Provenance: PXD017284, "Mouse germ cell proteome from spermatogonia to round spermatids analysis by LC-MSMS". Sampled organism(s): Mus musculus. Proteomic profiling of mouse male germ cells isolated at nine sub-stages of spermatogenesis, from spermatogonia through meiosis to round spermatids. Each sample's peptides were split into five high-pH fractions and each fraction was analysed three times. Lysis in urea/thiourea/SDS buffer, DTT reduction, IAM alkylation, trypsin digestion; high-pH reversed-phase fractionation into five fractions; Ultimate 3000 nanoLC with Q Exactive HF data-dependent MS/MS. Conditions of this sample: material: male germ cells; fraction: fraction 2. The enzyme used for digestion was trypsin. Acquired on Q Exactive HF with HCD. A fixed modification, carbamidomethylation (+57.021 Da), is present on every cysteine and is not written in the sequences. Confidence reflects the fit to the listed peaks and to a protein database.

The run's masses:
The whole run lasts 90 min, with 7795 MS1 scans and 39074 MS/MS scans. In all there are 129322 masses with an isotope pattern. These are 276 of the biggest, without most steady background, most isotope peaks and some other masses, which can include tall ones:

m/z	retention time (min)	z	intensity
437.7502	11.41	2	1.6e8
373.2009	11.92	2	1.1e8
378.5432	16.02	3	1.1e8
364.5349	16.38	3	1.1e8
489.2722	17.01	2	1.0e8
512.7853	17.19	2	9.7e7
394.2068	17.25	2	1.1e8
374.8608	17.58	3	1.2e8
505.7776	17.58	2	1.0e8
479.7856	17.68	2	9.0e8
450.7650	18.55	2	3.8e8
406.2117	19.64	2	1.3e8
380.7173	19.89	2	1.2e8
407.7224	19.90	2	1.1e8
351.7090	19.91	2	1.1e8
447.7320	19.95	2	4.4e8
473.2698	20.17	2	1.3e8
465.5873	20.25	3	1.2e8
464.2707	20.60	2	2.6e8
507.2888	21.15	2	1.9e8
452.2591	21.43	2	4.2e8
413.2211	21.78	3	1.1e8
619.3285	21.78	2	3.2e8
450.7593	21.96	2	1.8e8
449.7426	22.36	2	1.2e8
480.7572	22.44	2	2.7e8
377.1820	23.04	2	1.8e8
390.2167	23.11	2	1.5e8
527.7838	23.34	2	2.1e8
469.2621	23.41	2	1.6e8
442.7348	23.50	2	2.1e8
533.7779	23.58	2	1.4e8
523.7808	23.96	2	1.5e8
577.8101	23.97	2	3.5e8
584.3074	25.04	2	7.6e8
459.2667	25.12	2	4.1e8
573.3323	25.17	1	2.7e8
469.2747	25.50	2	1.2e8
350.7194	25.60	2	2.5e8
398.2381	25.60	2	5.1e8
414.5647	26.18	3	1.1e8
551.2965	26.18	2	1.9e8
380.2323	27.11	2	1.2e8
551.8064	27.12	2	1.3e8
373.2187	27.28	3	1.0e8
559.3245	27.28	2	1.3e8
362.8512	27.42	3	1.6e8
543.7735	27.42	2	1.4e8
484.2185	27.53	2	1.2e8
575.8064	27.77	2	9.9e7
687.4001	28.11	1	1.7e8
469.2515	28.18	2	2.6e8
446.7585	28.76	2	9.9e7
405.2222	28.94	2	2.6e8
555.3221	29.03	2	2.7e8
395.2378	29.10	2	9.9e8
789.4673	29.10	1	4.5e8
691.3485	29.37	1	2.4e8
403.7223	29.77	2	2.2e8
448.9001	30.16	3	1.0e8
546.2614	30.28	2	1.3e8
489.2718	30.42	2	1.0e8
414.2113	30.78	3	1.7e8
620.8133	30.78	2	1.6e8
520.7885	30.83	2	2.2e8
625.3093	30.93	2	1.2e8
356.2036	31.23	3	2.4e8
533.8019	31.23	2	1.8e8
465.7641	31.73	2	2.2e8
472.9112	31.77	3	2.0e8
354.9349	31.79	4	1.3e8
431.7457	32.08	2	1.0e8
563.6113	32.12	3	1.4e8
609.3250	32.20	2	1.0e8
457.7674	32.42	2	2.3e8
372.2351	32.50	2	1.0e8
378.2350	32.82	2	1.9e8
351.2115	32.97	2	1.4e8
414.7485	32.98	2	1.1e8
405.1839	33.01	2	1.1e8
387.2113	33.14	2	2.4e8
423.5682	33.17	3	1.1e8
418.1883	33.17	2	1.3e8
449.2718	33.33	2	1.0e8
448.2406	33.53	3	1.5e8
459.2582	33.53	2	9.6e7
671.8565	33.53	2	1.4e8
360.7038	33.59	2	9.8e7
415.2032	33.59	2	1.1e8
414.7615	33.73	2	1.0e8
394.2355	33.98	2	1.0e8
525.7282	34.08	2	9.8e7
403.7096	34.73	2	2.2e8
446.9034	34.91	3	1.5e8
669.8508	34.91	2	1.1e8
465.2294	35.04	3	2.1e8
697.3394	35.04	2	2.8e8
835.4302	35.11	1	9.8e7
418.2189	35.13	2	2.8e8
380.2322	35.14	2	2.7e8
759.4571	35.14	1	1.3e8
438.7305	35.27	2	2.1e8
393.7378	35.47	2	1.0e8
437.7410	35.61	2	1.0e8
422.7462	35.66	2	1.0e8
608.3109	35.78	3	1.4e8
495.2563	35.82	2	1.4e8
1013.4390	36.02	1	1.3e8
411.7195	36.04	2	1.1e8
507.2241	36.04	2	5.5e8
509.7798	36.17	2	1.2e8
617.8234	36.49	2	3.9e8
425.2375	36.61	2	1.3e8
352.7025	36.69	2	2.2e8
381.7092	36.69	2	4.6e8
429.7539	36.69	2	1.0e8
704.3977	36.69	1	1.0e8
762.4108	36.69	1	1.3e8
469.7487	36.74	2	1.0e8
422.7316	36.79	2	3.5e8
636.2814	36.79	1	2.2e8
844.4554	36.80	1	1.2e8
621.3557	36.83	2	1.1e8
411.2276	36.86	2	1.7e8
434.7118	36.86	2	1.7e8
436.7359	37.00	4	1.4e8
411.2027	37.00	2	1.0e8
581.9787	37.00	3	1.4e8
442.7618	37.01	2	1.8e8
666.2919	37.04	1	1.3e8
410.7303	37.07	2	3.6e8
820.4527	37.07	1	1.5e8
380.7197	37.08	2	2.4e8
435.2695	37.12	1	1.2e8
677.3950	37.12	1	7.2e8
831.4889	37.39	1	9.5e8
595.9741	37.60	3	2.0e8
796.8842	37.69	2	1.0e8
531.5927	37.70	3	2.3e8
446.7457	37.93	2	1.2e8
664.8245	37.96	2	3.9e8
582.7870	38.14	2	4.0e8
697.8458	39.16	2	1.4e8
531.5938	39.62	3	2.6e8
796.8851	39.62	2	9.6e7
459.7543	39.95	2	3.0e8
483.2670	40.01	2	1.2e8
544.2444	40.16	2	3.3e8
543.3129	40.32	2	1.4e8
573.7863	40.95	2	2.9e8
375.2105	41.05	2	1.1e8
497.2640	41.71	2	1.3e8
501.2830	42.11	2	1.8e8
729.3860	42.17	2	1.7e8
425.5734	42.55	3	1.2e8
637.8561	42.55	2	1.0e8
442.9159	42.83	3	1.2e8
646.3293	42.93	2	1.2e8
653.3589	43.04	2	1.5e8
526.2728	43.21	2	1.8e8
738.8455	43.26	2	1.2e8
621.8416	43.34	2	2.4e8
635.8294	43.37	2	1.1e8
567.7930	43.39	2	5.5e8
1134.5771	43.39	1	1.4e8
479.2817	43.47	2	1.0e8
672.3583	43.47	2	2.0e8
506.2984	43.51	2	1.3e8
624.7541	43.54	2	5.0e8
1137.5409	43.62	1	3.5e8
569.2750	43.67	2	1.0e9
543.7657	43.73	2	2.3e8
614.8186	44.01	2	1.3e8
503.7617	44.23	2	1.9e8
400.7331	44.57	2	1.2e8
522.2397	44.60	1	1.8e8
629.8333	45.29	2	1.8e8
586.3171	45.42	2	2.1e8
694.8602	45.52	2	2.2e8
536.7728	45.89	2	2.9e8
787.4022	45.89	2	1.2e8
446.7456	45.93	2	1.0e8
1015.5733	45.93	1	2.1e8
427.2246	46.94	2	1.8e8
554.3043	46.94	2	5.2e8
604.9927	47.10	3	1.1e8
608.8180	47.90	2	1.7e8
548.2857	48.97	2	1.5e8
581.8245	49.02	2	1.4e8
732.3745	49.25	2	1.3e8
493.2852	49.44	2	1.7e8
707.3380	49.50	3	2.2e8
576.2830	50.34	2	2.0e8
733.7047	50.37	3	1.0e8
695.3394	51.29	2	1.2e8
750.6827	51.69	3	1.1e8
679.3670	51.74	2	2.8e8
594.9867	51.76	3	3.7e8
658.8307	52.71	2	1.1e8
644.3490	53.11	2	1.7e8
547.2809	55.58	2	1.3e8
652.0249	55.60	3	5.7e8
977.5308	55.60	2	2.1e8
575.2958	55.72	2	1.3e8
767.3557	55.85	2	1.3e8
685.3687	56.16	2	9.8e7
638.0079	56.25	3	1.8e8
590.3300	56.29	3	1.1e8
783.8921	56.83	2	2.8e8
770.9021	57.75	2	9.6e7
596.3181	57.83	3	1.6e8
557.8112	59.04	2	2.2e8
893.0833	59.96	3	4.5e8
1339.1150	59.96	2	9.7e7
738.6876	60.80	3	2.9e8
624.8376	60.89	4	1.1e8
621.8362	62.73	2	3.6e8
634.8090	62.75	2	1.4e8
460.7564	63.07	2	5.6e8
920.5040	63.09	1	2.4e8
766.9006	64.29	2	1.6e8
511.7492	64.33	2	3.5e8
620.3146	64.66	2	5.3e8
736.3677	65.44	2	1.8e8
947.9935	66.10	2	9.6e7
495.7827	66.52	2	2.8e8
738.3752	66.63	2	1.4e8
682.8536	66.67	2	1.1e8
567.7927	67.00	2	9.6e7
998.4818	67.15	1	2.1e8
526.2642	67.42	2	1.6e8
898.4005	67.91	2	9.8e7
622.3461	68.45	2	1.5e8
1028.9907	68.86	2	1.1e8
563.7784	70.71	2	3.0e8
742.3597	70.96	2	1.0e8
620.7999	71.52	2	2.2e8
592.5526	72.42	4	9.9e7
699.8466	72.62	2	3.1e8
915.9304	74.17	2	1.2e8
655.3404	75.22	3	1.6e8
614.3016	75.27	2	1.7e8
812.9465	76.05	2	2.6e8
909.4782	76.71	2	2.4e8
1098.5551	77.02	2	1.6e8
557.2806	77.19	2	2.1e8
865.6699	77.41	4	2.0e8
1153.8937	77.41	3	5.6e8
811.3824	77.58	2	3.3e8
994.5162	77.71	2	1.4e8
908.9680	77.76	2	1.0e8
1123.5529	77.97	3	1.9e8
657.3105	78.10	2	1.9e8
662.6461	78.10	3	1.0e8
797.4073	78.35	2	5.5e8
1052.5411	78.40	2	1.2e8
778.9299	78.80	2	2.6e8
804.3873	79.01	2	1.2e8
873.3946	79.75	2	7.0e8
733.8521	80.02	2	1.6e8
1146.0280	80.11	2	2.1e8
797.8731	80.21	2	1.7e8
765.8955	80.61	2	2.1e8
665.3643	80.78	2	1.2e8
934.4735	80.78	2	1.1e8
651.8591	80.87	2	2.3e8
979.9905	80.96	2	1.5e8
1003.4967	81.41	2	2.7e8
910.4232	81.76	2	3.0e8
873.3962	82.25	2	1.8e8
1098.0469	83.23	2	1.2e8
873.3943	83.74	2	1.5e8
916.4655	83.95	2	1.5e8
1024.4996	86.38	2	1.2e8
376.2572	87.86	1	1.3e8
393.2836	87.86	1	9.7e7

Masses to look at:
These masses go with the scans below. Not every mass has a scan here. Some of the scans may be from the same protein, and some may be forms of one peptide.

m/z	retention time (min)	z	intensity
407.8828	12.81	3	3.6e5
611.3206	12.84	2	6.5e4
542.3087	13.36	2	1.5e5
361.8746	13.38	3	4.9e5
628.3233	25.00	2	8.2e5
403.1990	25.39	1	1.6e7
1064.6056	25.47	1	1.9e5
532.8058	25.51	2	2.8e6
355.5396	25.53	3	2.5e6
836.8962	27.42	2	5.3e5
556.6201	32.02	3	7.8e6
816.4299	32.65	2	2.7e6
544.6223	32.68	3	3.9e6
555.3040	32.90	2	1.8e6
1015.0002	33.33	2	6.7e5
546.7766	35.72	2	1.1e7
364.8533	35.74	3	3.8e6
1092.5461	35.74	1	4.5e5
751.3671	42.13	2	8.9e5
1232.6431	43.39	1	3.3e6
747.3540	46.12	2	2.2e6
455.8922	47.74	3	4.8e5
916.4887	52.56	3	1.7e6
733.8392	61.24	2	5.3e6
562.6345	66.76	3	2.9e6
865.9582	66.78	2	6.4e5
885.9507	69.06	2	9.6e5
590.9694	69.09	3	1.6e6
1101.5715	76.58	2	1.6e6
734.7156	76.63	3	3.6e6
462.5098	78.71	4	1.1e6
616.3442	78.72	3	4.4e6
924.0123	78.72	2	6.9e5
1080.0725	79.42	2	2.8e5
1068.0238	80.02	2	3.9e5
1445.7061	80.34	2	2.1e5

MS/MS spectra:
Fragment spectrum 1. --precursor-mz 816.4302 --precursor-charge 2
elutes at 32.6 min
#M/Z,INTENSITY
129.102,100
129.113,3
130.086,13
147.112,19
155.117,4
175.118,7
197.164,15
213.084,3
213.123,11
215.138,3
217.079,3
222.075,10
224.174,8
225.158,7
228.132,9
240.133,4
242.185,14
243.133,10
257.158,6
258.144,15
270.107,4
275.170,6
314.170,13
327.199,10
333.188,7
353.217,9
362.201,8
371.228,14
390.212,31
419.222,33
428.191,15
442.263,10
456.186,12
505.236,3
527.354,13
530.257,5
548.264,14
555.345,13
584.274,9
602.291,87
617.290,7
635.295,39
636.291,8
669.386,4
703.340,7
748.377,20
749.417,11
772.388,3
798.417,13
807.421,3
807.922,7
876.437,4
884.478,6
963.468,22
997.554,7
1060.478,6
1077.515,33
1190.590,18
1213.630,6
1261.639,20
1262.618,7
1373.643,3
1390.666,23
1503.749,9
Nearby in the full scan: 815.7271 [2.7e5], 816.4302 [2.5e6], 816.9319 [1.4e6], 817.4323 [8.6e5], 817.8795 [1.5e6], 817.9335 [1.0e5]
Peaks accounted for: 147.112 is y1 +K, 275.170 is y2 +Q, 362.201 is y3 +S, 419.222 is y4 +G, 548.264 is y5 +E, 635.295 is y6 +S, 748.377 is y7 +L, 876.437 is y8 +Q, 963.468 is y9 +S, 1077.515 is y10 +N, 1190.590 is y11 +L, 1261.639 is y12 +A, 1390.666 is y13 +E, 1503.749 is y14 +L, 242.185 is b2 +KL, 371.228 is b3 +E, 442.263 is b4 +A, 555.345 is b5 +L, 669.386 is b6 +N, 884.478 is b8 +SQ, 997.554 is b9 +L, 1213.630 is b11 +SE, 129.102 is y1-18, 130.086 is y1-17, 257.158 is y2-18, 258.144 is y2-17, 530.257 is y5-18, 617.290 is y6-18, 1060.478 is y10-17, 1373.643 is y13-17, 224.174 is b2-18, 225.158 is b2-17, 353.217 is b3-18, 527.354 is a5, 807.421 is prec-18^2, 807.922 is prec-17^2, 215.138 is int. LE-28, 217.079 is int. SE, 228.132 is int. LN, 243.133 is int. LE, 314.170 is int. LEA
Best hit: KLEALNSQLSEGSQK
ID confidence: 99%
Runners-up: n/a

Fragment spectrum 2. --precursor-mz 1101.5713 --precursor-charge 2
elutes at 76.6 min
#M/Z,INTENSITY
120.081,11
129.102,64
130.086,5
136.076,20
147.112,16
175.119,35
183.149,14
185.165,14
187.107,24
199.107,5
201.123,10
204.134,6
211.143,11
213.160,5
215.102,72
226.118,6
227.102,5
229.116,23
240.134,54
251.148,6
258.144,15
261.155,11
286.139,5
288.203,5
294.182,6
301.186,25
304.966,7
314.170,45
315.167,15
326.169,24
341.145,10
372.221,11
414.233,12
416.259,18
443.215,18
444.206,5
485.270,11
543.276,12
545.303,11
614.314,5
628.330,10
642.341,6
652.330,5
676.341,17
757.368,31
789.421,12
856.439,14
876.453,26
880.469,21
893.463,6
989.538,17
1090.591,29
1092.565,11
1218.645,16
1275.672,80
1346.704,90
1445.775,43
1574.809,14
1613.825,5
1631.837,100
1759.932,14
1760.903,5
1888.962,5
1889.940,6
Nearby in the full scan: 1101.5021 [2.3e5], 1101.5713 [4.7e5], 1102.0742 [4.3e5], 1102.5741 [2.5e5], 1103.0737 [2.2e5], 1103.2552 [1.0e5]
Peaks accounted for: 175.119 is y1 +R, 288.203 is y2 +L, 416.259 is y3 +Q, 545.303 is y4 +E, 676.341 is y5 +M, 789.421 is y6 +L, 876.453 is y7 +S, 989.538 is y8 +L, 1090.591 is y9 +T, 1218.645 is y10 +Q, 1275.672 is y11 +G, 1346.704 is y12 +A, 1445.775 is y13 +V, 1574.809 is y14 +E, 1631.837 is y15 +G, 1759.932 is y16 +K, 880.469 is y16^2, 1888.962 is y17 +E, 215.102 is b2 +DV, 314.170 is b3 +V, 443.215 is b4 +E, 628.330 is b6 +KG, 757.368 is b7 +E, 856.439 is b8 +V, 1613.825 is y15-18, 187.107 is a2, 1092.565 is prec-18^2, 201.123 is int. LS, 229.116 is int. VE, 240.134 is int. EK-18, 258.144 is int. EK, 286.139 is int. GEV, 315.167 is int. EKG, 414.233 is int. VEKG, 444.206 is int. EKGE
Best hit: DVVEKGEVAGQTLSLMEQLR
ID confidence: 99%
Runners-up: n/a

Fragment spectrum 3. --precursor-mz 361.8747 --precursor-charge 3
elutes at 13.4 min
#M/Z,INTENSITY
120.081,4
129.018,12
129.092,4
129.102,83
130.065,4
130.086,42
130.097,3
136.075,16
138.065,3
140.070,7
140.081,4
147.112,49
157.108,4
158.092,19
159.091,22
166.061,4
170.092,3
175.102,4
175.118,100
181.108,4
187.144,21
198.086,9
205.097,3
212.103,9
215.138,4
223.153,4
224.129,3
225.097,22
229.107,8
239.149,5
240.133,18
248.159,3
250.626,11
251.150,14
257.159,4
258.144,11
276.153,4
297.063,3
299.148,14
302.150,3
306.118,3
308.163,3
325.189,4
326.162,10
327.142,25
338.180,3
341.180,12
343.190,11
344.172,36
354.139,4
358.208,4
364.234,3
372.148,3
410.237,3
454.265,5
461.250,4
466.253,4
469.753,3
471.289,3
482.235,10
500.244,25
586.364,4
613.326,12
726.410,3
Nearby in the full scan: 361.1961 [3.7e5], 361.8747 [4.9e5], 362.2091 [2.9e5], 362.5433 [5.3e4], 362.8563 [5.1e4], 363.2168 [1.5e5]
Peaks accounted for: 147.112 is y1 +K, 276.153 is y2 +E, 500.244 is y4 +HS, 250.626 is y4^2, 613.326 is y5 +L, 726.410 is y6 +L, 257.159 is b2 +KQ, 358.208 is b3 +T, 471.289 is b4 +L, 129.102 is y1-18, 130.086 is y1-17, 258.144 is y2-18, 130.065 is y2-17^2, 482.235 is y4-18, 469.753 is y8-17^2, 239.149 is b2-18, 240.133 is b2-17, 120.081 is b2-18^2, 341.180 is b3-17, 454.265 is b4-17, 338.180 is int. LHS, 354.139 is int. HSE, 364.234 is int. LLH
Best hit: KQTLLHSEK
ID confidence: 99%
Runners-up: n/a

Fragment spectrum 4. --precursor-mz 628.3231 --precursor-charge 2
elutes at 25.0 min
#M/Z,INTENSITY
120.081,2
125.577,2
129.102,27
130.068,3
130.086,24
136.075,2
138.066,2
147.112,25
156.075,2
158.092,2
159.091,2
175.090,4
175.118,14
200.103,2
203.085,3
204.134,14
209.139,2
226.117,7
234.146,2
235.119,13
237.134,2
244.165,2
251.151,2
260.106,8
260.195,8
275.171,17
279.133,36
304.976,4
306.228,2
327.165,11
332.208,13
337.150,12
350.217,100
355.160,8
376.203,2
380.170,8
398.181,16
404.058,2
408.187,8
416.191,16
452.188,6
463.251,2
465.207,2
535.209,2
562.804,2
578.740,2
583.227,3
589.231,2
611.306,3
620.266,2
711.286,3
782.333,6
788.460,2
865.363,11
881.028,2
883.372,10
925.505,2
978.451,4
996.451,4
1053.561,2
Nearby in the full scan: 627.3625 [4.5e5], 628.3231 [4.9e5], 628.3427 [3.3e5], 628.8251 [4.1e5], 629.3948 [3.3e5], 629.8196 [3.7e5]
Peaks accounted for: 147.112 is y1 +K, 260.195 is y2 +I, 925.505 is y8, 463.251 is y8^2, 1053.561 is y10 +GA, 562.804 is y11^2 +A, 203.085 is b2 +MA, 260.106 is b3 +G, 583.227 is b6 +AHD, 711.286 is b7 +Q, 782.333 is b8 +A, 883.372 is b9 +T, 996.451 is b10 +L, 129.102 is y1-18, 130.086 is y1-17, 865.363 is b9-18, 978.451 is b10-18, 175.090 is a2, 200.103 is int. AGA, 452.188 is int. AHDQ
Best hit: MAGAHDQATLIK
ID confidence: 99%
Runners-up: n/a

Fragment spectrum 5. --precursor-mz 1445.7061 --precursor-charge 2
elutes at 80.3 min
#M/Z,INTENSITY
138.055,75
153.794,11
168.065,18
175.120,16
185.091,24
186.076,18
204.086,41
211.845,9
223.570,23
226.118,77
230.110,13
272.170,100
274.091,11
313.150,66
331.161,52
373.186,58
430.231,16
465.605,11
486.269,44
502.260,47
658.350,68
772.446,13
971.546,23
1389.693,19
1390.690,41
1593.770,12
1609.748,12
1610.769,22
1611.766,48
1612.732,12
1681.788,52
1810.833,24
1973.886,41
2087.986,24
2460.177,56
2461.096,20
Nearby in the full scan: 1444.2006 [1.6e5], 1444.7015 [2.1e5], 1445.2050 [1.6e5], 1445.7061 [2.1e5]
Peaks accounted for: 175.120 is y1 +R, 272.170 is y2 +P, 502.260 is y4 +TE, 658.350 is y6 +GV, 971.546 is y9 +SII, 1389.693 is y13, 1609.748 is y15 +GY, 331.161 is b3 +TTQ, 430.231 is b4 +V, 185.091 is b2-18, 313.150 is b3-18, 373.186 is int. PQF, 486.269 is int. PQFL, 1390.690 is y13+i
Best hit: TTQVPQFLYEAGYSSEDSIIGVTEPR via the M+3 peak
ID confidence: 90%
Runners-up: n/a

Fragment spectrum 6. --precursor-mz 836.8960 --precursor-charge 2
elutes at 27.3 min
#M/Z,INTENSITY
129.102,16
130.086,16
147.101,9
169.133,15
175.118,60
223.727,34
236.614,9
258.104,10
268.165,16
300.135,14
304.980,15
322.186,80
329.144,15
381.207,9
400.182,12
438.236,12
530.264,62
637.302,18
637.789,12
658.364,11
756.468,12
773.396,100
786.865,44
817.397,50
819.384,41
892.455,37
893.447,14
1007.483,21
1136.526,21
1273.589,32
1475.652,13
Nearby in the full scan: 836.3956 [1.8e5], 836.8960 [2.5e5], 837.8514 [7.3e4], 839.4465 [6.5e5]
Peaks accounted for: 175.118 is y1 +R, 530.264 is y5, 658.364 is y6 +K, 892.455 is y8 +SF, 1007.483 is y9 +D, 1136.526 is y10 +E, 1273.589 is y11 +H, 637.302 is y11^2, 1475.652 is y13 +AM, 786.865 is y14^2 +P, 268.165 is b3 +VPA, 169.133 is a2, 300.135 is int. PAM
Best hit: VPAMHEDSFKPSGNR via the M+1 peak
ID confidence: 99%
Runners-up: n/a

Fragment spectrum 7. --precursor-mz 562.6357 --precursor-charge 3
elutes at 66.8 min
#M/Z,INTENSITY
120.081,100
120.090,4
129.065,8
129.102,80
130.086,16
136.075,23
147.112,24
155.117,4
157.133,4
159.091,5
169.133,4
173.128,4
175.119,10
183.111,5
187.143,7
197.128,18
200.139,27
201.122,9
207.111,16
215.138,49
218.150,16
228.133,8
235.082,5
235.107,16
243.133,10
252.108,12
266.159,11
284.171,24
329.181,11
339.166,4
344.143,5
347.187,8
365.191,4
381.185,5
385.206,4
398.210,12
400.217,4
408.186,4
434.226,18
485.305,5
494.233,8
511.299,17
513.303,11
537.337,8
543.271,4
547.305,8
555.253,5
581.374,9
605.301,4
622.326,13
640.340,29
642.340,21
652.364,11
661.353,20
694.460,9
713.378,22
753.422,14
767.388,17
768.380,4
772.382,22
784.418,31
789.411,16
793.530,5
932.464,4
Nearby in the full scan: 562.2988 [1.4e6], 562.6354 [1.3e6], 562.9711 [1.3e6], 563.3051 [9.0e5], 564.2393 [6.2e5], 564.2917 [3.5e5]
Peaks accounted for: 147.112 is y1 +K, 218.150 is y2 +A, 347.187 is y3 +E, 434.226 is y4 +S, 547.305 is y5 +L, 661.353 is y6 +N, 789.411 is y7 +Q, 200.139 is b2 +KA, 329.181 is b3 +E, 400.217 is b4 +A, 513.303 is b5 +L, 642.340 is b6 +E, 713.378 is b7 +A, 784.418 is b8 +A, 129.102 is y1-18, 130.086 is y1-17, 201.122 is y2-17, 772.382 is y7-17, 183.111 is b2-17, 767.388 is b8-17, 485.305 is a5, 385.206 is int. AEAL
Best hit: KAEALEAAIQNLSEAK
ID confidence: 99%
Runners-up: n/a

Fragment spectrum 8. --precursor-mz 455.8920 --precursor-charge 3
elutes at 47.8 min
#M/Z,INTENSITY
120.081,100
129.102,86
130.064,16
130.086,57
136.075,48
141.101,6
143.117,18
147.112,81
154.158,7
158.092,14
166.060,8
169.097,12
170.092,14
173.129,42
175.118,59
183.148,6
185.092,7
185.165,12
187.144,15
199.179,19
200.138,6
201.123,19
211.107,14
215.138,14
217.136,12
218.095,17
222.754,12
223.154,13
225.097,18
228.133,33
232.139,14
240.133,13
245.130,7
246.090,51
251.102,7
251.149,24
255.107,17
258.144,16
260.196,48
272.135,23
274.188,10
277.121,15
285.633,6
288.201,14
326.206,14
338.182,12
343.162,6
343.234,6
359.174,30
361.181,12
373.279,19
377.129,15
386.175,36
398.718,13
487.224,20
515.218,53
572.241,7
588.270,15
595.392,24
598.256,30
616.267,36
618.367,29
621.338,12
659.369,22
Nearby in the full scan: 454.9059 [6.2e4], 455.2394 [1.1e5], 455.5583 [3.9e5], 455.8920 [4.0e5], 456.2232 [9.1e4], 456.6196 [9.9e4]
Peaks accounted for: 147.112 is y1 +K, 260.196 is y2 +L, 373.279 is y3 +I, 187.144 is y3^2, 618.367 is y5 +NM, 272.135 is b2 +DR, 386.175 is b3 +N, 515.218 is b4 +E, 616.267 is b5 +T, 129.102 is y1-18, 130.086 is y1-17, 255.107 is b2-17, 598.256 is b5-18, 487.224 is a4, 588.270 is a5, 359.174 is int. NMI, 377.129 is int. MNM
Best hit: DRNETMNMILK via the M+1 peak
ID confidence: 99%
Runners-up: n/a

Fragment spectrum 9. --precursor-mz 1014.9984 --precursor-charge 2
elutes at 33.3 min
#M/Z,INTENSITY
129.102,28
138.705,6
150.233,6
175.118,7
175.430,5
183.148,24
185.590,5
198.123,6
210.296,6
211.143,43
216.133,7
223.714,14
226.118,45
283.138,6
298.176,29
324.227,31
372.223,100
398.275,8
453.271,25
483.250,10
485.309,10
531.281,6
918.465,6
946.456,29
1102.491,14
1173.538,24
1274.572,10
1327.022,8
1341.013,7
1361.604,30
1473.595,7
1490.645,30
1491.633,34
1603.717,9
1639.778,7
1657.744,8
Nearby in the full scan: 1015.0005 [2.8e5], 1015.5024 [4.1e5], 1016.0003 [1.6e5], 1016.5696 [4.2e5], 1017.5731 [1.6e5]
Peaks accounted for: 372.223 is y3 +PQK, 1102.491 is y9, 1274.572 is y11 +TA, 1361.604 is y12 +S, 1490.645 is y13 +E, 1603.717 is y14 +I, 216.133 is b2 +KS, 129.102 is y1-18, 483.250 is y4-17, 198.123 is b2-18, 1639.778 is b15-18, 298.176 is int. SPL, 324.227 is int. PLI, 453.271 is int. PLIE
Best hit: KSPLIESTANMENNQPQK
ID confidence: 90%
Runners-up: n/a

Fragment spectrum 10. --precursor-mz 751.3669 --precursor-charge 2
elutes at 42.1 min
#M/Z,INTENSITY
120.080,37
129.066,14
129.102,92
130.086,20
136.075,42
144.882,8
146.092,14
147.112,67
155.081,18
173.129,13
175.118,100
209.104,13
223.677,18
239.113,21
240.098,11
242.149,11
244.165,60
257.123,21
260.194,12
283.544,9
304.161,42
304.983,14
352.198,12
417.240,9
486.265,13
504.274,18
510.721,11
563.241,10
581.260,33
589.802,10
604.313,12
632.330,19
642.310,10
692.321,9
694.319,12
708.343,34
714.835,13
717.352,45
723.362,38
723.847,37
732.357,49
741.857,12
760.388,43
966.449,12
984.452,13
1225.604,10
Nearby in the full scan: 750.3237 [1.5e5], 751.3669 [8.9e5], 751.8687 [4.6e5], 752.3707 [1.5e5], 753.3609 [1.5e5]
Peaks accounted for: -
Best hit: unassigned

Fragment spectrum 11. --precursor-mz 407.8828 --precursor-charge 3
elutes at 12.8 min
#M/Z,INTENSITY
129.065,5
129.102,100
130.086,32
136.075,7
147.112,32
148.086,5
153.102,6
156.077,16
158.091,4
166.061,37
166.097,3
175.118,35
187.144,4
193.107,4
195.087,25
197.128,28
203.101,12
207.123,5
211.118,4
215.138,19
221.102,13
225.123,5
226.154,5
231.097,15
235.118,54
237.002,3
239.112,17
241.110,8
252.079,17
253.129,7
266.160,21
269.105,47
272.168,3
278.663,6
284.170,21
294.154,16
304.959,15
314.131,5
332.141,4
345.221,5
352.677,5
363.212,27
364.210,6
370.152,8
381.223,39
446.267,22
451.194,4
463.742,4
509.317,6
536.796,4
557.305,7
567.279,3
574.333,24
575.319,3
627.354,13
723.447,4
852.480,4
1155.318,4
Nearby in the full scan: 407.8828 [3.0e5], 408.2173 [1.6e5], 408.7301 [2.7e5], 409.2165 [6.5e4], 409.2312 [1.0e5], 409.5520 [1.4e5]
Peaks accounted for: 147.112 is y1 +K, 284.170 is y2 +H, 381.223 is y3 +P, 509.317 is y4 +K, 723.447 is y6 +TI, 269.105 is b2 +MH, 370.152 is b3 +T, 129.102 is y1-18, 130.086 is y1-17, 266.160 is y2-18, 363.212 is y3-18, 536.796 is y9-18^2, 241.110 is a2, 314.131 is int. TET-18, 332.141 is int. TET
Best hit: MHTETIKPHK
ID confidence: 99%
Runners-up: n/a

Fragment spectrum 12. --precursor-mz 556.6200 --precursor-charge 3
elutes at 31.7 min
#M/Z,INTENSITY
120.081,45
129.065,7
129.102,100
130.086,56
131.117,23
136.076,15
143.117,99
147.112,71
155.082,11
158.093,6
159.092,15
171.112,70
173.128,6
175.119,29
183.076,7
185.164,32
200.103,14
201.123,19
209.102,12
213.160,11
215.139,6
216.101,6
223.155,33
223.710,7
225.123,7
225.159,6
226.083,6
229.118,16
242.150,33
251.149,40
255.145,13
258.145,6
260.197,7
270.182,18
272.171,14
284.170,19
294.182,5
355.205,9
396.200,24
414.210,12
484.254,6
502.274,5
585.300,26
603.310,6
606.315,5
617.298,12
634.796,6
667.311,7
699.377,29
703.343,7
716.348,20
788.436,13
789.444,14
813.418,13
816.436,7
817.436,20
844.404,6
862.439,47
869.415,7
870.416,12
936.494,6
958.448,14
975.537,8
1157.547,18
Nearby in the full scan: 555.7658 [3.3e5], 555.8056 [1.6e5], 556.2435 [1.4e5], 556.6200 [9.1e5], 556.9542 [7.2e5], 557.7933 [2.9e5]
Peaks accounted for: 147.112 is y1 +K, 284.170 is y2 +H, 355.205 is y3 +A, 484.254 is y4 +E, 585.300 is y5 +T, 716.348 is y6 +M, 844.404 is y7 +Q, 958.448 is y8 +N, 1157.547 is y10 +AQ, 171.112 is b2 +AV, 270.182 is b3 +V, 129.102 is y1-18, 130.086 is y1-17, 634.796 is y11-17^2, 143.117 is a2
Best hit: AVVLQAQNQMTEAHK
ID confidence: 99%
Runners-up: n/a

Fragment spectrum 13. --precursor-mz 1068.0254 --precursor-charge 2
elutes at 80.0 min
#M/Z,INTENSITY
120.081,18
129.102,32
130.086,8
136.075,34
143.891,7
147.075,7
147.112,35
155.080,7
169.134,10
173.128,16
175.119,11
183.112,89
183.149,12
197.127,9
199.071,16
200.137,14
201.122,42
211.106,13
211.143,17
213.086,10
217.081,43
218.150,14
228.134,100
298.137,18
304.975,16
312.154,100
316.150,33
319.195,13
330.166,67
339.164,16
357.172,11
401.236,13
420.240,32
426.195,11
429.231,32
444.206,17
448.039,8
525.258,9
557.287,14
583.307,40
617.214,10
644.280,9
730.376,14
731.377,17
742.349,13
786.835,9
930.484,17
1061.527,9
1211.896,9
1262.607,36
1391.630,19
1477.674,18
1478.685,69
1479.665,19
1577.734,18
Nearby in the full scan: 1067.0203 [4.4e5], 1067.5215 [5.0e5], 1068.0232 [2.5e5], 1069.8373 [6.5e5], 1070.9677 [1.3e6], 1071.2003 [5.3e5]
Peaks accounted for: 147.112 is y1 +K, 218.150 is y2 +A, 319.195 is y3 +T, 420.240 is y4 +T, 583.307 is y5 +Y, 730.376 is y6 +F, 930.484 is y8 +SL, 1061.527 is y9 +M, 1477.674 is y13, 201.122 is b2 +LS, 330.166 is b3 +E, 429.231 is b4 +V, 557.287 is b5 +Q, 129.102 is y1-18, 130.086 is y1-17, 200.137 is y2-18, 183.112 is b2-18, 312.154 is b3-18, 173.128 is a2, 401.236 is a4, 199.071 is int. SE-18, 217.081 is int. SE, 228.134 is int. VQ, 298.137 is int. SEV-18, 316.150 is int. SEV, 339.164 is int. EVQ-18, 357.172 is int. EVQ, 444.206 is int. SEVQ, 120.081 is immonium F, 136.075 is immonium Y, 731.377 is y6+i, 1478.685 is y13+i
Best hit: LSEVQVSEAEMSLFYTTAK via the M+2 peak
ID confidence: 99%
Runners-up: n/a

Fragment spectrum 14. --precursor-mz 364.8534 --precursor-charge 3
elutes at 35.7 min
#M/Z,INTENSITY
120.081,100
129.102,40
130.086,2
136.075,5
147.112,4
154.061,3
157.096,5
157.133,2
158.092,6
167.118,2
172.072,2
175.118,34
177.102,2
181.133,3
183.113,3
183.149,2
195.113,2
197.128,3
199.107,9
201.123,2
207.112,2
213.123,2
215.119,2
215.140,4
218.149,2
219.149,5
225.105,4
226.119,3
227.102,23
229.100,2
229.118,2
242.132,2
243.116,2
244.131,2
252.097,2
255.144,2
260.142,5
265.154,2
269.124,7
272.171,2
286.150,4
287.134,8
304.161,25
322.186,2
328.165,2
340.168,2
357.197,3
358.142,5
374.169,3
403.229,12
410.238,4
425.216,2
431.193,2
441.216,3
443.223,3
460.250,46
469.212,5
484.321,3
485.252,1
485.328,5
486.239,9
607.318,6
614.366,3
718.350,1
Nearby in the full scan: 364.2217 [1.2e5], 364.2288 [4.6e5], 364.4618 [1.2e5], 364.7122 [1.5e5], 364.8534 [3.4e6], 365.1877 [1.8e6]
Peaks accounted for: 175.118 is y1 +R, 304.161 is y2 +E, 403.229 is y3 +V, 460.250 is y4 +G, 607.318 is y5 +F, 260.142 is b2 +KM, 357.197 is b3 +P, 486.239 is b4 +E, 158.092 is y1-17, 286.150 is y2-18, 287.134 is y2-17, 443.223 is y4-17, 718.350 is y6-18, 242.132 is b2-18, 243.116 is b2-17, 340.168 is b3-17, 469.212 is b4-17, 129.102 is int. GV-28, 157.096 is int. GV, 199.107 is int. PE-28, 201.123 is int. VE-28, 227.102 is int. PE, 229.100 is int. MP, 229.118 is int. VE, 358.142 is int. MPE, 374.169 is int. PEF, 431.193 is int. PEFG, 120.081 is immonium F
Best hit: KMPEFGVER
ID confidence: 99%
Runners-up: n/a

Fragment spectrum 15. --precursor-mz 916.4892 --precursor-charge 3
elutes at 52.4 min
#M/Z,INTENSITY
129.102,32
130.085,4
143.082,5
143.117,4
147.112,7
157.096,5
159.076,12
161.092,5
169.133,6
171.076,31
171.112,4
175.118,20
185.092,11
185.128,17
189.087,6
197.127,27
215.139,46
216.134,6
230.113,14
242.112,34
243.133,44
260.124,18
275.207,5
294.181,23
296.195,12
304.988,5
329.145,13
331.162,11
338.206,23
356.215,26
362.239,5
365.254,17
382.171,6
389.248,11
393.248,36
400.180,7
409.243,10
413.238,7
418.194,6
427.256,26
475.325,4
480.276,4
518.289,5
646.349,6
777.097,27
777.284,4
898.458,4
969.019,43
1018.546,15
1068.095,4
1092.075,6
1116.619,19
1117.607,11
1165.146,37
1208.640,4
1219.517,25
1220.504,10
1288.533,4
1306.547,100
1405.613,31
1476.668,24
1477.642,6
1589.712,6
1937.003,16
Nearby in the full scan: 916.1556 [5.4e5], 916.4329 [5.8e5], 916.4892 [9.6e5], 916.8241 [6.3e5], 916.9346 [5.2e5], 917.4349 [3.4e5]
Peaks accounted for: 147.112 is y1 +K, 275.207 is y2 +K, 362.239 is y3 +S, 475.325 is y4 +L, 1937.003 is y17, 969.019 is y17^2, 1018.546 is y18^2 +V, 1068.095 is y19^2 +V, 1116.619 is y20^2 +P, 1165.146 is y21^2 +P, 1208.640 is y22^2 +S, 189.087 is b2 +TS, 260.124 is b3 +A, 331.162 is b4 +A, 418.194 is b5 +S, 129.102 is y1-18, 130.085 is y1-17, 171.076 is b2-18, 242.112 is b3-18, 400.180 is b5-18, 161.092 is a2, 230.113 is int. SAA, 294.181 is int. PPV, 296.195 is int. PVV, 329.145 is int. AEQ, 393.248 is int. PPVV
Best hit: TSAASPPVVPSAEQPRPIVEEELSKK via the M+1 peak
ID confidence: 90%
Runners-up: n/a

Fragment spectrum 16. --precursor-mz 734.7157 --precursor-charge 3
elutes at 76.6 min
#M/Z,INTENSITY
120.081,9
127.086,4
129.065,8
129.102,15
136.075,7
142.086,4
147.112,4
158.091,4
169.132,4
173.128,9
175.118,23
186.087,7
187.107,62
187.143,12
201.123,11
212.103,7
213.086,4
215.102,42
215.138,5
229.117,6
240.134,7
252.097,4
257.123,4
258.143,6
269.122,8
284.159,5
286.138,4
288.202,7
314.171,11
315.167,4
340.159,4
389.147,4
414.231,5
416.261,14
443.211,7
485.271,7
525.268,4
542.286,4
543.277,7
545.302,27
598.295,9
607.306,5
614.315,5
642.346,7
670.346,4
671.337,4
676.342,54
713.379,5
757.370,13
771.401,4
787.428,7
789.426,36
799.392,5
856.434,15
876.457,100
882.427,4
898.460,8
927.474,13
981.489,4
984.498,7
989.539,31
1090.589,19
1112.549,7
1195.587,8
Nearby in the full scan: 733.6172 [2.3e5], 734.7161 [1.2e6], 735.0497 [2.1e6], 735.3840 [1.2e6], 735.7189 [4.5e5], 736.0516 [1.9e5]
The same neutral mass as scan 2, in a different charge state and at about the same time. Shared peaks include scan 2's y2, y3, y4, y5, y6, y7, y8 and y9.
Peaks accounted for: 175.118 is y1 +R, 288.202 is y2 +L, 416.261 is y3 +Q, 545.302 is y4 +E, 676.342 is y5 +M, 789.426 is y6 +L, 876.457 is y7 +S, 989.539 is y8 +L, 1090.589 is y9 +T, 215.102 is b2 +DV, 314.171 is b3 +V, 443.211 is b4 +E, 757.370 is b7 +KGE, 856.434 is b8 +V, 927.474 is b9 +A, 984.498 is b10 +G, 1112.549 is b11 +Q, 607.306 is b12^2 +T, 158.091 is y1-17, 1195.587 is b12-18, 598.295 is b12-18^2, 187.107 is a2, 129.065 is int. AG, 173.128 is int. LS-28, 186.087 is int. GQ, 187.143 is int. TL-28, 201.123 is int. LS, 215.138 is int. TL, 229.117 is int. VE, 240.134 is int. EK-18, 257.123 is int. AGQ, 258.143 is int. EK, 286.138 is int. GEV, 315.167 is int. EKG, 389.147 is int. MEQ, 414.231 is int. VEKG
Best hit: DVVEKGEVAGQTLSLMEQLR
ID confidence: 99%
Runners-up: n/a

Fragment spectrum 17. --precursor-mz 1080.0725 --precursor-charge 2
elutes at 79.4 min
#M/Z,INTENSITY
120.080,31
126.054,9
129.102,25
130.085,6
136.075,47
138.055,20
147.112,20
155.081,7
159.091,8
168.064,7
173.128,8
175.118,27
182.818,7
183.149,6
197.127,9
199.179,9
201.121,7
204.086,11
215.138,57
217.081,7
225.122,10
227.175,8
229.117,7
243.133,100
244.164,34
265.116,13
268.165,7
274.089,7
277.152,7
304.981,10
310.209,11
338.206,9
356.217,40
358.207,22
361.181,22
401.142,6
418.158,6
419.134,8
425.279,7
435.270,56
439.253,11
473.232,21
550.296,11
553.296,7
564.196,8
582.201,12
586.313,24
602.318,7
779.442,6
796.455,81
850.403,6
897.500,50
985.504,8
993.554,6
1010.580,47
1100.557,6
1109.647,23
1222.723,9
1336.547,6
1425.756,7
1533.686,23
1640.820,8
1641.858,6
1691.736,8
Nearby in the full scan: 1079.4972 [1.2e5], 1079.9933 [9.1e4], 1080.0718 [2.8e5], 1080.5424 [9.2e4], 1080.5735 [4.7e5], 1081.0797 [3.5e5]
Peaks accounted for: 147.112 is y1 +K, 244.164 is y2 +P, 358.207 is y3 +N, 473.232 is y4 +D, 586.313 is y5 +I, 796.455 is y7 +PI, 897.500 is y8 +T, 1010.580 is y9 +I, 1109.647 is y10 +V, 1222.723 is y11 +L, 243.133 is b2 +EL, 356.217 is b3 +I, 129.102 is y1-18, 130.085 is y1-17, 993.554 is y9-17, 225.122 is b2-18, 338.206 is b3-18, 602.318 is b5-18, 215.138 is a2, 199.179 is int. LI-28, 201.121 is int. DL-28, 217.081 is int. TD, 227.175 is int. LI, 229.117 is int. DL, 265.116 is int. YT, 277.152 is int. IY, 439.253 is int. PIID, 553.296 is int. PIIDN, 136.075 is immonium Y
Best hit: ELIYTDSDLVITPIIDNPK
ID confidence: 99%
Runners-up: n/a

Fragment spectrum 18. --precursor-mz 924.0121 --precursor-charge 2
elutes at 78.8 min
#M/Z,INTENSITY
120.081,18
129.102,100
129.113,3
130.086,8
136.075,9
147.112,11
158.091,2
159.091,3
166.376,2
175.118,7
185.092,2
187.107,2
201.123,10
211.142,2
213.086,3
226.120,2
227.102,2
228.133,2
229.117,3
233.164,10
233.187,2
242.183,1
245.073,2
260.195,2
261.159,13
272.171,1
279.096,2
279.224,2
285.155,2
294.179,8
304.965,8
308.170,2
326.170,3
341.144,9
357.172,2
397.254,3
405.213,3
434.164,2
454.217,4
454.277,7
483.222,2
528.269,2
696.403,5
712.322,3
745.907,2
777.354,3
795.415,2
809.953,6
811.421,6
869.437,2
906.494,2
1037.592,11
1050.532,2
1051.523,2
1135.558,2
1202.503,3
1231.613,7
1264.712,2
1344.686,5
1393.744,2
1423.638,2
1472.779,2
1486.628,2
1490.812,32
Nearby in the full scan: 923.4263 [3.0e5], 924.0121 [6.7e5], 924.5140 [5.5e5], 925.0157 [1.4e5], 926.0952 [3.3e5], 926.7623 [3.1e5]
Peaks accounted for: 147.112 is y1 +K, 260.195 is y2 +I, 397.254 is y3 +H, 454.277 is y4 +G, 696.403 is y6 +EI, 811.421 is y7 +D, 1037.592 is y9 +LL, 1264.712 is y11 +NI, 1490.812 is y13 +PE, 745.907 is y13^2, 809.953 is y14^2 +K, 229.117 is b2 +DL, 1393.744 is b12, 129.102 is y1-18, 130.086 is y1-17, 242.183 is y2-18, 1472.779 is y13-18, 906.494 is b8-17, 201.123 is a2, 308.170 is int. IGH, 341.144 is int. PEN, 357.172 is int. ENI
Best hit: DLKPENILLDEIGHIK
ID confidence: 99%
Runners-up: n/a

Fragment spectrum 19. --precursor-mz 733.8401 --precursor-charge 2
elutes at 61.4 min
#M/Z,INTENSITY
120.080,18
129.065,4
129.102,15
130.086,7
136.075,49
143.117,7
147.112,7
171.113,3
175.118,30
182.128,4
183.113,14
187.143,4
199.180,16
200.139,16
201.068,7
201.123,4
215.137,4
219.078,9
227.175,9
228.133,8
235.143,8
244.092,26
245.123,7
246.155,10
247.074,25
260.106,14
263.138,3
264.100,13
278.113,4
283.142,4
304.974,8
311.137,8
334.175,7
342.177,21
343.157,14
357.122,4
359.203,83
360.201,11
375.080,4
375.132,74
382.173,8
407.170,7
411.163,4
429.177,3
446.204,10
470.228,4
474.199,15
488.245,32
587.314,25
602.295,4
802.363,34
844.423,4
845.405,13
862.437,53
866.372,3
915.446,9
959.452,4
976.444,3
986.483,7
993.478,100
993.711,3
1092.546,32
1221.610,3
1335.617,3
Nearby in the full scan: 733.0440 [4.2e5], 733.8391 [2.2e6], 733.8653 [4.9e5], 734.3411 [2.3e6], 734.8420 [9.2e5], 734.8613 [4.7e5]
Peaks accounted for: 175.118 is y1 +R, 359.203 is y3 +PS, 488.245 is y4 +E, 587.314 is y5 +V, 862.437 is y7 +QF, 993.478 is y8 +M, 1092.546 is y9 +V, 247.074 is b2 +MD, 375.132 is b3 +Q, 474.199 is b4 +V, 245.123 is y2-17, 342.177 is y3-17, 844.423 is y7-18, 845.405 is y7-17, 976.444 is y8-17, 602.295 is y10-17^2, 357.122 is b3-18, 219.078 is a2, 446.204 is a4, 200.139 is int. QV-28, 228.133 is int. QV, 244.092 is int. DQ, 260.106 is int. MQ, 343.157 is int. DQV, 407.170 is int. MQF, 120.080 is immonium F
Best hit: MDQVMQFVEPSR
ID confidence: 99%
Runners-up: n/a

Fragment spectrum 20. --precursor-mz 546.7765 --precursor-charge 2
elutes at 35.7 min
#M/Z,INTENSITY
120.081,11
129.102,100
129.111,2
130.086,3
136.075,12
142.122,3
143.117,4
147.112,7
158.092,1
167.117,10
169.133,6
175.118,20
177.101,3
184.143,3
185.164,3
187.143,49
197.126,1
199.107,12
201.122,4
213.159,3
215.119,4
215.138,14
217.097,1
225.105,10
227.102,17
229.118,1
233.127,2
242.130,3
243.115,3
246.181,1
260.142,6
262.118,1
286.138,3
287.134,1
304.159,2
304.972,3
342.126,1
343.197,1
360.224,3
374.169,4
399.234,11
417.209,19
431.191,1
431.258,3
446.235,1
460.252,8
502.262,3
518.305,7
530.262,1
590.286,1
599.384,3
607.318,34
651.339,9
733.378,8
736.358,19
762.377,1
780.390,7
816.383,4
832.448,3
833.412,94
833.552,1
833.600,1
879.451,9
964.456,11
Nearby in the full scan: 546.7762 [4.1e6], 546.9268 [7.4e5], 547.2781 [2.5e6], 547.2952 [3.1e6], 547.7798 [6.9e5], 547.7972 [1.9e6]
Same neutral mass as scan 14, in a different charge state and at about the same time. Recurring here: that scan's b2, y1, y2, y4 and y5.
Peaks accounted for: 175.118 is y1 +R, 304.159 is y2 +E, 460.252 is y4 +GV, 607.318 is y5 +F, 736.358 is y6 +E, 833.412 is y7 +P, 417.209 is y7^2, 964.456 is y8 +M, 260.142 is b2 +KM, 158.092 is y1-17, 287.134 is y2-17, 590.286 is y5-17, 816.383 is y7-17, 242.130 is b2-18, 243.115 is b2-17, 286.138 is int. GVE, 374.169 is int. PEF, 431.191 is int. PEFG, 530.262 is int. PEFGV, 120.081 is immonium F, 129.111 is immonium R
Best hit: KMPEFGVER
ID confidence: 99%
Runners-up: n/a

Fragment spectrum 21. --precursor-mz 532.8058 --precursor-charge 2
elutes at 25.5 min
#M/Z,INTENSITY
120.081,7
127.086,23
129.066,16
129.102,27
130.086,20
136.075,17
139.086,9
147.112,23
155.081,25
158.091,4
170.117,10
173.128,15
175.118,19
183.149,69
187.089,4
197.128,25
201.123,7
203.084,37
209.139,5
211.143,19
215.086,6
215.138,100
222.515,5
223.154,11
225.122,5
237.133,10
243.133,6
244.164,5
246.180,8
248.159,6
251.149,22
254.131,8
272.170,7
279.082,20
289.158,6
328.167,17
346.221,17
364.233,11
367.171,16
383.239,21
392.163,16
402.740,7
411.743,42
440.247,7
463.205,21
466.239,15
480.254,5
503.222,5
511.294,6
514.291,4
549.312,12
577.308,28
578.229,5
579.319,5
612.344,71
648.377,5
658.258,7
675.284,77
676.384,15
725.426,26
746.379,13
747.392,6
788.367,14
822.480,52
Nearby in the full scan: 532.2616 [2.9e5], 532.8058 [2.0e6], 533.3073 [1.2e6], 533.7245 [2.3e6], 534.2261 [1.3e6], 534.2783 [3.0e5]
Peaks accounted for: 147.112 is y1 +K, 246.180 is y2 +V, 383.239 is y3 +H, 511.294 is y4 +Q, 612.344 is y5 +T, 725.426 is y6 +I, 822.480 is y7 +P, 411.743 is y7^2, 243.133 is b2 +EI, 129.102 is y1-18, 130.086 is y1-17, 402.740 is y7-18^2, 225.122 is b2-18, 215.138 is a2, 367.171 is int. TQH, 440.247 is int. PITQ, 466.239 is int. TQHV, 480.254 is int. ITQH, 577.308 is int. PITQH
Best hit: EIPITQHVK
ID confidence: 99%
Runners-up: n/a
Further peaks fit a co-eluting peptide: M[Oxidation]MIPDCQR (2+, m/z 533.72): 175.118 is y1, 279.082 is b2, 392.163 is b3, 463.205 is y3, 578.229 is y4, 675.284 is y5, 788.367 is y6

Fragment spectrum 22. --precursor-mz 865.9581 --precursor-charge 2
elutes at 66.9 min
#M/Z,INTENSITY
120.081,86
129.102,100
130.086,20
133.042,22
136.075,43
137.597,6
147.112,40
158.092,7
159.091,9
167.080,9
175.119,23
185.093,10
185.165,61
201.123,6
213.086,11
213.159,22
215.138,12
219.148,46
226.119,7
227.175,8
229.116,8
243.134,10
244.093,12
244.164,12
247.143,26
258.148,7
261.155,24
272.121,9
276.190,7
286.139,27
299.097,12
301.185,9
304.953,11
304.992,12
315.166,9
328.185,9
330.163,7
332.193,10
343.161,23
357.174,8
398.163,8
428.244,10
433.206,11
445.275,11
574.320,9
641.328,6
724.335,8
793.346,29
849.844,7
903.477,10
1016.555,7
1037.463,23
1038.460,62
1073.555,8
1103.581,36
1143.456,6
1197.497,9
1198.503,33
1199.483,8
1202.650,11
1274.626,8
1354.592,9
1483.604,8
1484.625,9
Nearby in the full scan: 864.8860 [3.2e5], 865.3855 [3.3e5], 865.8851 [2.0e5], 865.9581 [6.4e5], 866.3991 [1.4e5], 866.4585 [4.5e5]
Peaks accounted for: 147.112 is y1 +K, 261.155 is y2 +N, 332.193 is y3 +A, 445.275 is y4 +L, 574.320 is y5 +E, 903.477 is y8 +SEL, 1016.555 is y9 +L, 1103.581 is y10 +S, 1202.650 is y11 +V, 213.159 is b2 +VI, 328.185 is b3 +D, 129.102 is y1-18, 130.086 is y1-17, 315.166 is y3-17, 428.244 is y4-17, 185.165 is a2, 330.163 is int. LSE, 343.161 is int. IDN
Best hit: VIDNSVSLSELELANK
ID confidence: 99%
Runners-up: n/a

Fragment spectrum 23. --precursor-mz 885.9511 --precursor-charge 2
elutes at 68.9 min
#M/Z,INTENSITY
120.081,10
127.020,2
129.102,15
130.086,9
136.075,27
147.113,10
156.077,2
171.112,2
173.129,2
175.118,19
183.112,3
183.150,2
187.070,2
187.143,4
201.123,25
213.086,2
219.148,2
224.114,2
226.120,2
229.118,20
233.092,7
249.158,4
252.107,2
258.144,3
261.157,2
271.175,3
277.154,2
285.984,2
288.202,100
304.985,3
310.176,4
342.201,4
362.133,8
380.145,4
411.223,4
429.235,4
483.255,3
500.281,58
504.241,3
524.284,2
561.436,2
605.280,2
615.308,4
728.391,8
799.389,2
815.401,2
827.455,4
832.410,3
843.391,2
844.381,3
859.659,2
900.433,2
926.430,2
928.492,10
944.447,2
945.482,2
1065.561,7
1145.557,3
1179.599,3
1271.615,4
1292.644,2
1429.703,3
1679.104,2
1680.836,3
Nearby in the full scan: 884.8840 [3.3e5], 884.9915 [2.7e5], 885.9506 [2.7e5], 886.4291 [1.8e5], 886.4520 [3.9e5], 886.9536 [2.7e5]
Peaks accounted for: 175.118 is y1 +R, 288.202 is y2 +L, 500.281 is y4 +PD, 615.308 is y5 +D, 728.391 is y6 +L, 827.455 is y7 +V, 928.492 is y8 +T, 1065.561 is y9 +H, 1179.599 is y10 +N, 1429.703 is y12 +SY, 229.118 is b2 +DL, 342.201 is b3 +L, 429.235 is b4 +S, 843.391 is b7 +YNH, 944.447 is b8 +T, 1271.615 is b11 +VLD, 271.175 is y2-17, 483.255 is y4-17, 524.284 is y9-18^2, 411.223 is b4-18, 926.430 is b8-18, 201.123 is a2, 815.401 is a7, 213.086 is int. DP, 224.114 is int. NH-28, 252.107 is int. NH, 136.075 is immonium Y
Best hit: DLLSYNHTVLDPDLR
ID confidence: 99%
Runners-up: n/a
Further peaks fit a co-eluting peptide: YSEVFEAINITNNEK (2+, m/z 885.93): 147.113 is y1, 380.145 is b3, 504.241 is y4, 832.410 is y7, 1292.644 is y11

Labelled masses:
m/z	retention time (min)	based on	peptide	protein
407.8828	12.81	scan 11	MHTETIKPHK	Zfp384
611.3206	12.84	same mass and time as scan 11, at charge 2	MHTETIKPHK	Zfp384
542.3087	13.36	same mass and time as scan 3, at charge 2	KQTLLHSEK	Ppp1r12a
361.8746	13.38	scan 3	KQTLLHSEK	Ppp1r12a
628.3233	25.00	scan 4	MAGAHDQATLIK	Ecsit
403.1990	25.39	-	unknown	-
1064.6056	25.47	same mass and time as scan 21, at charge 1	EIPITQHVK	a variant or close relative of Rps6ka6
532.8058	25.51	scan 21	EIPITQHVK	a variant or close relative of Rps6ka6
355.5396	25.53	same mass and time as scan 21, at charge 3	EIPITQHVK	a variant or close relative of Rps6ka6
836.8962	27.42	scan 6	VPAMHEDSFKPSGNR via the M+1 peak	a variant or close relative of Ecsit
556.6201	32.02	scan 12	AVVLQAQNQMTEAHK	Anapc5
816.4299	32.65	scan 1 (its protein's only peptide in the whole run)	KLEALNSQLSEGSQK	Mnd1 (rests on one peptide)
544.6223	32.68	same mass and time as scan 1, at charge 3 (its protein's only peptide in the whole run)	KLEALNSQLSEGSQK	Mnd1 (rests on one peptide)
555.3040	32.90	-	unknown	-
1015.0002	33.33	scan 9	KSPLIESTANMENNQPQK	Ppp1r12a
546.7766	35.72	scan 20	KMPEFGVER	Ecsit
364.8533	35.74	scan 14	KMPEFGVER	Ecsit
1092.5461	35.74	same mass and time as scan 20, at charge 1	KMPEFGVER	Ecsit
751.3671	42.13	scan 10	unknown	-
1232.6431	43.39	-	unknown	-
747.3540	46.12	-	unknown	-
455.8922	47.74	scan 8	DRNETMNMILK via the M+1 peak	Rps6ka6
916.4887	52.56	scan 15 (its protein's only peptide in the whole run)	TSAASPPVVPSAEQPRPIVEEELSKK via the M+1 peak	Ppp1r2 (rests on one peptide)
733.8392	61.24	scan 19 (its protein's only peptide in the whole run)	MDQVMQFVEPSR	Sec61g (rests on one peptide)
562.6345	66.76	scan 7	KAEALEAAIQNLSEAK	Anapc5
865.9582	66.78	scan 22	VIDNSVSLSELELANK	Cep290
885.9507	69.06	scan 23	DLLSYNHTVLDPDLR	Sdad1
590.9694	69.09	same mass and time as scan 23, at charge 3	DLLSYNHTVLDPDLR	Sdad1
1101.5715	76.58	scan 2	DVVEKGEVAGQTLSLMEQLR	Qars1
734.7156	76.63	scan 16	DVVEKGEVAGQTLSLMEQLR	Qars1
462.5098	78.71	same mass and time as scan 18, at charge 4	DLKPENILLDEIGHIK	Rps6ka6
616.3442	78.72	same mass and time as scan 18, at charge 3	DLKPENILLDEIGHIK	Rps6ka6
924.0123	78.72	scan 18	DLKPENILLDEIGHIK	Rps6ka6
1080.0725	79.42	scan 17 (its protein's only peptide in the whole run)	ELIYTDSDLVITPIIDNPK	Ulk4 (rests on one peptide)
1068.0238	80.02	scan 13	LSEVQVSEAEMSLFYTTAK via the M+2 peak	Dhx37
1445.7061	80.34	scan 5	TTQVPQFLYEAGYSSEDSIIGVTEPR via the M+3 peak	Dhx37

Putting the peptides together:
- Scans 3 and 9: 2 peptides of Protein phosphatase 1 regulatory subunit 12A (Ppp1r12a, Q9DBR7). These scans cover residues 286-294 and 298-315 of its 1029 residues.
- Scans 4, 6, 14 and 20: 3 peptides of Evolutionarily conserved signaling intermediate in Toll pathway, mitochondrial (Ecsit, Q9QZH6) or of its close relatives.
- Scans 5 and 13: 2 peptides of DEAH (Asp-Glu-Ala-His) box polypeptide 37 (Dhx37, Q6NZL1). These scans cover residues 99-117 and 278-303 of its 1150 residues.
- Scans 7 and 12: 2 peptides of Anaphase-promoting complex subunit 5 (Anapc5, Q8BTZ4). These scans cover residues 533-547 and 668-683 of its 740 residues.
- Scans 8, 18 and 21: 3 peptides of Ribosomal protein S6 kinase alpha-6 (Rps6ka6, Q7TPS0) or of its close relatives.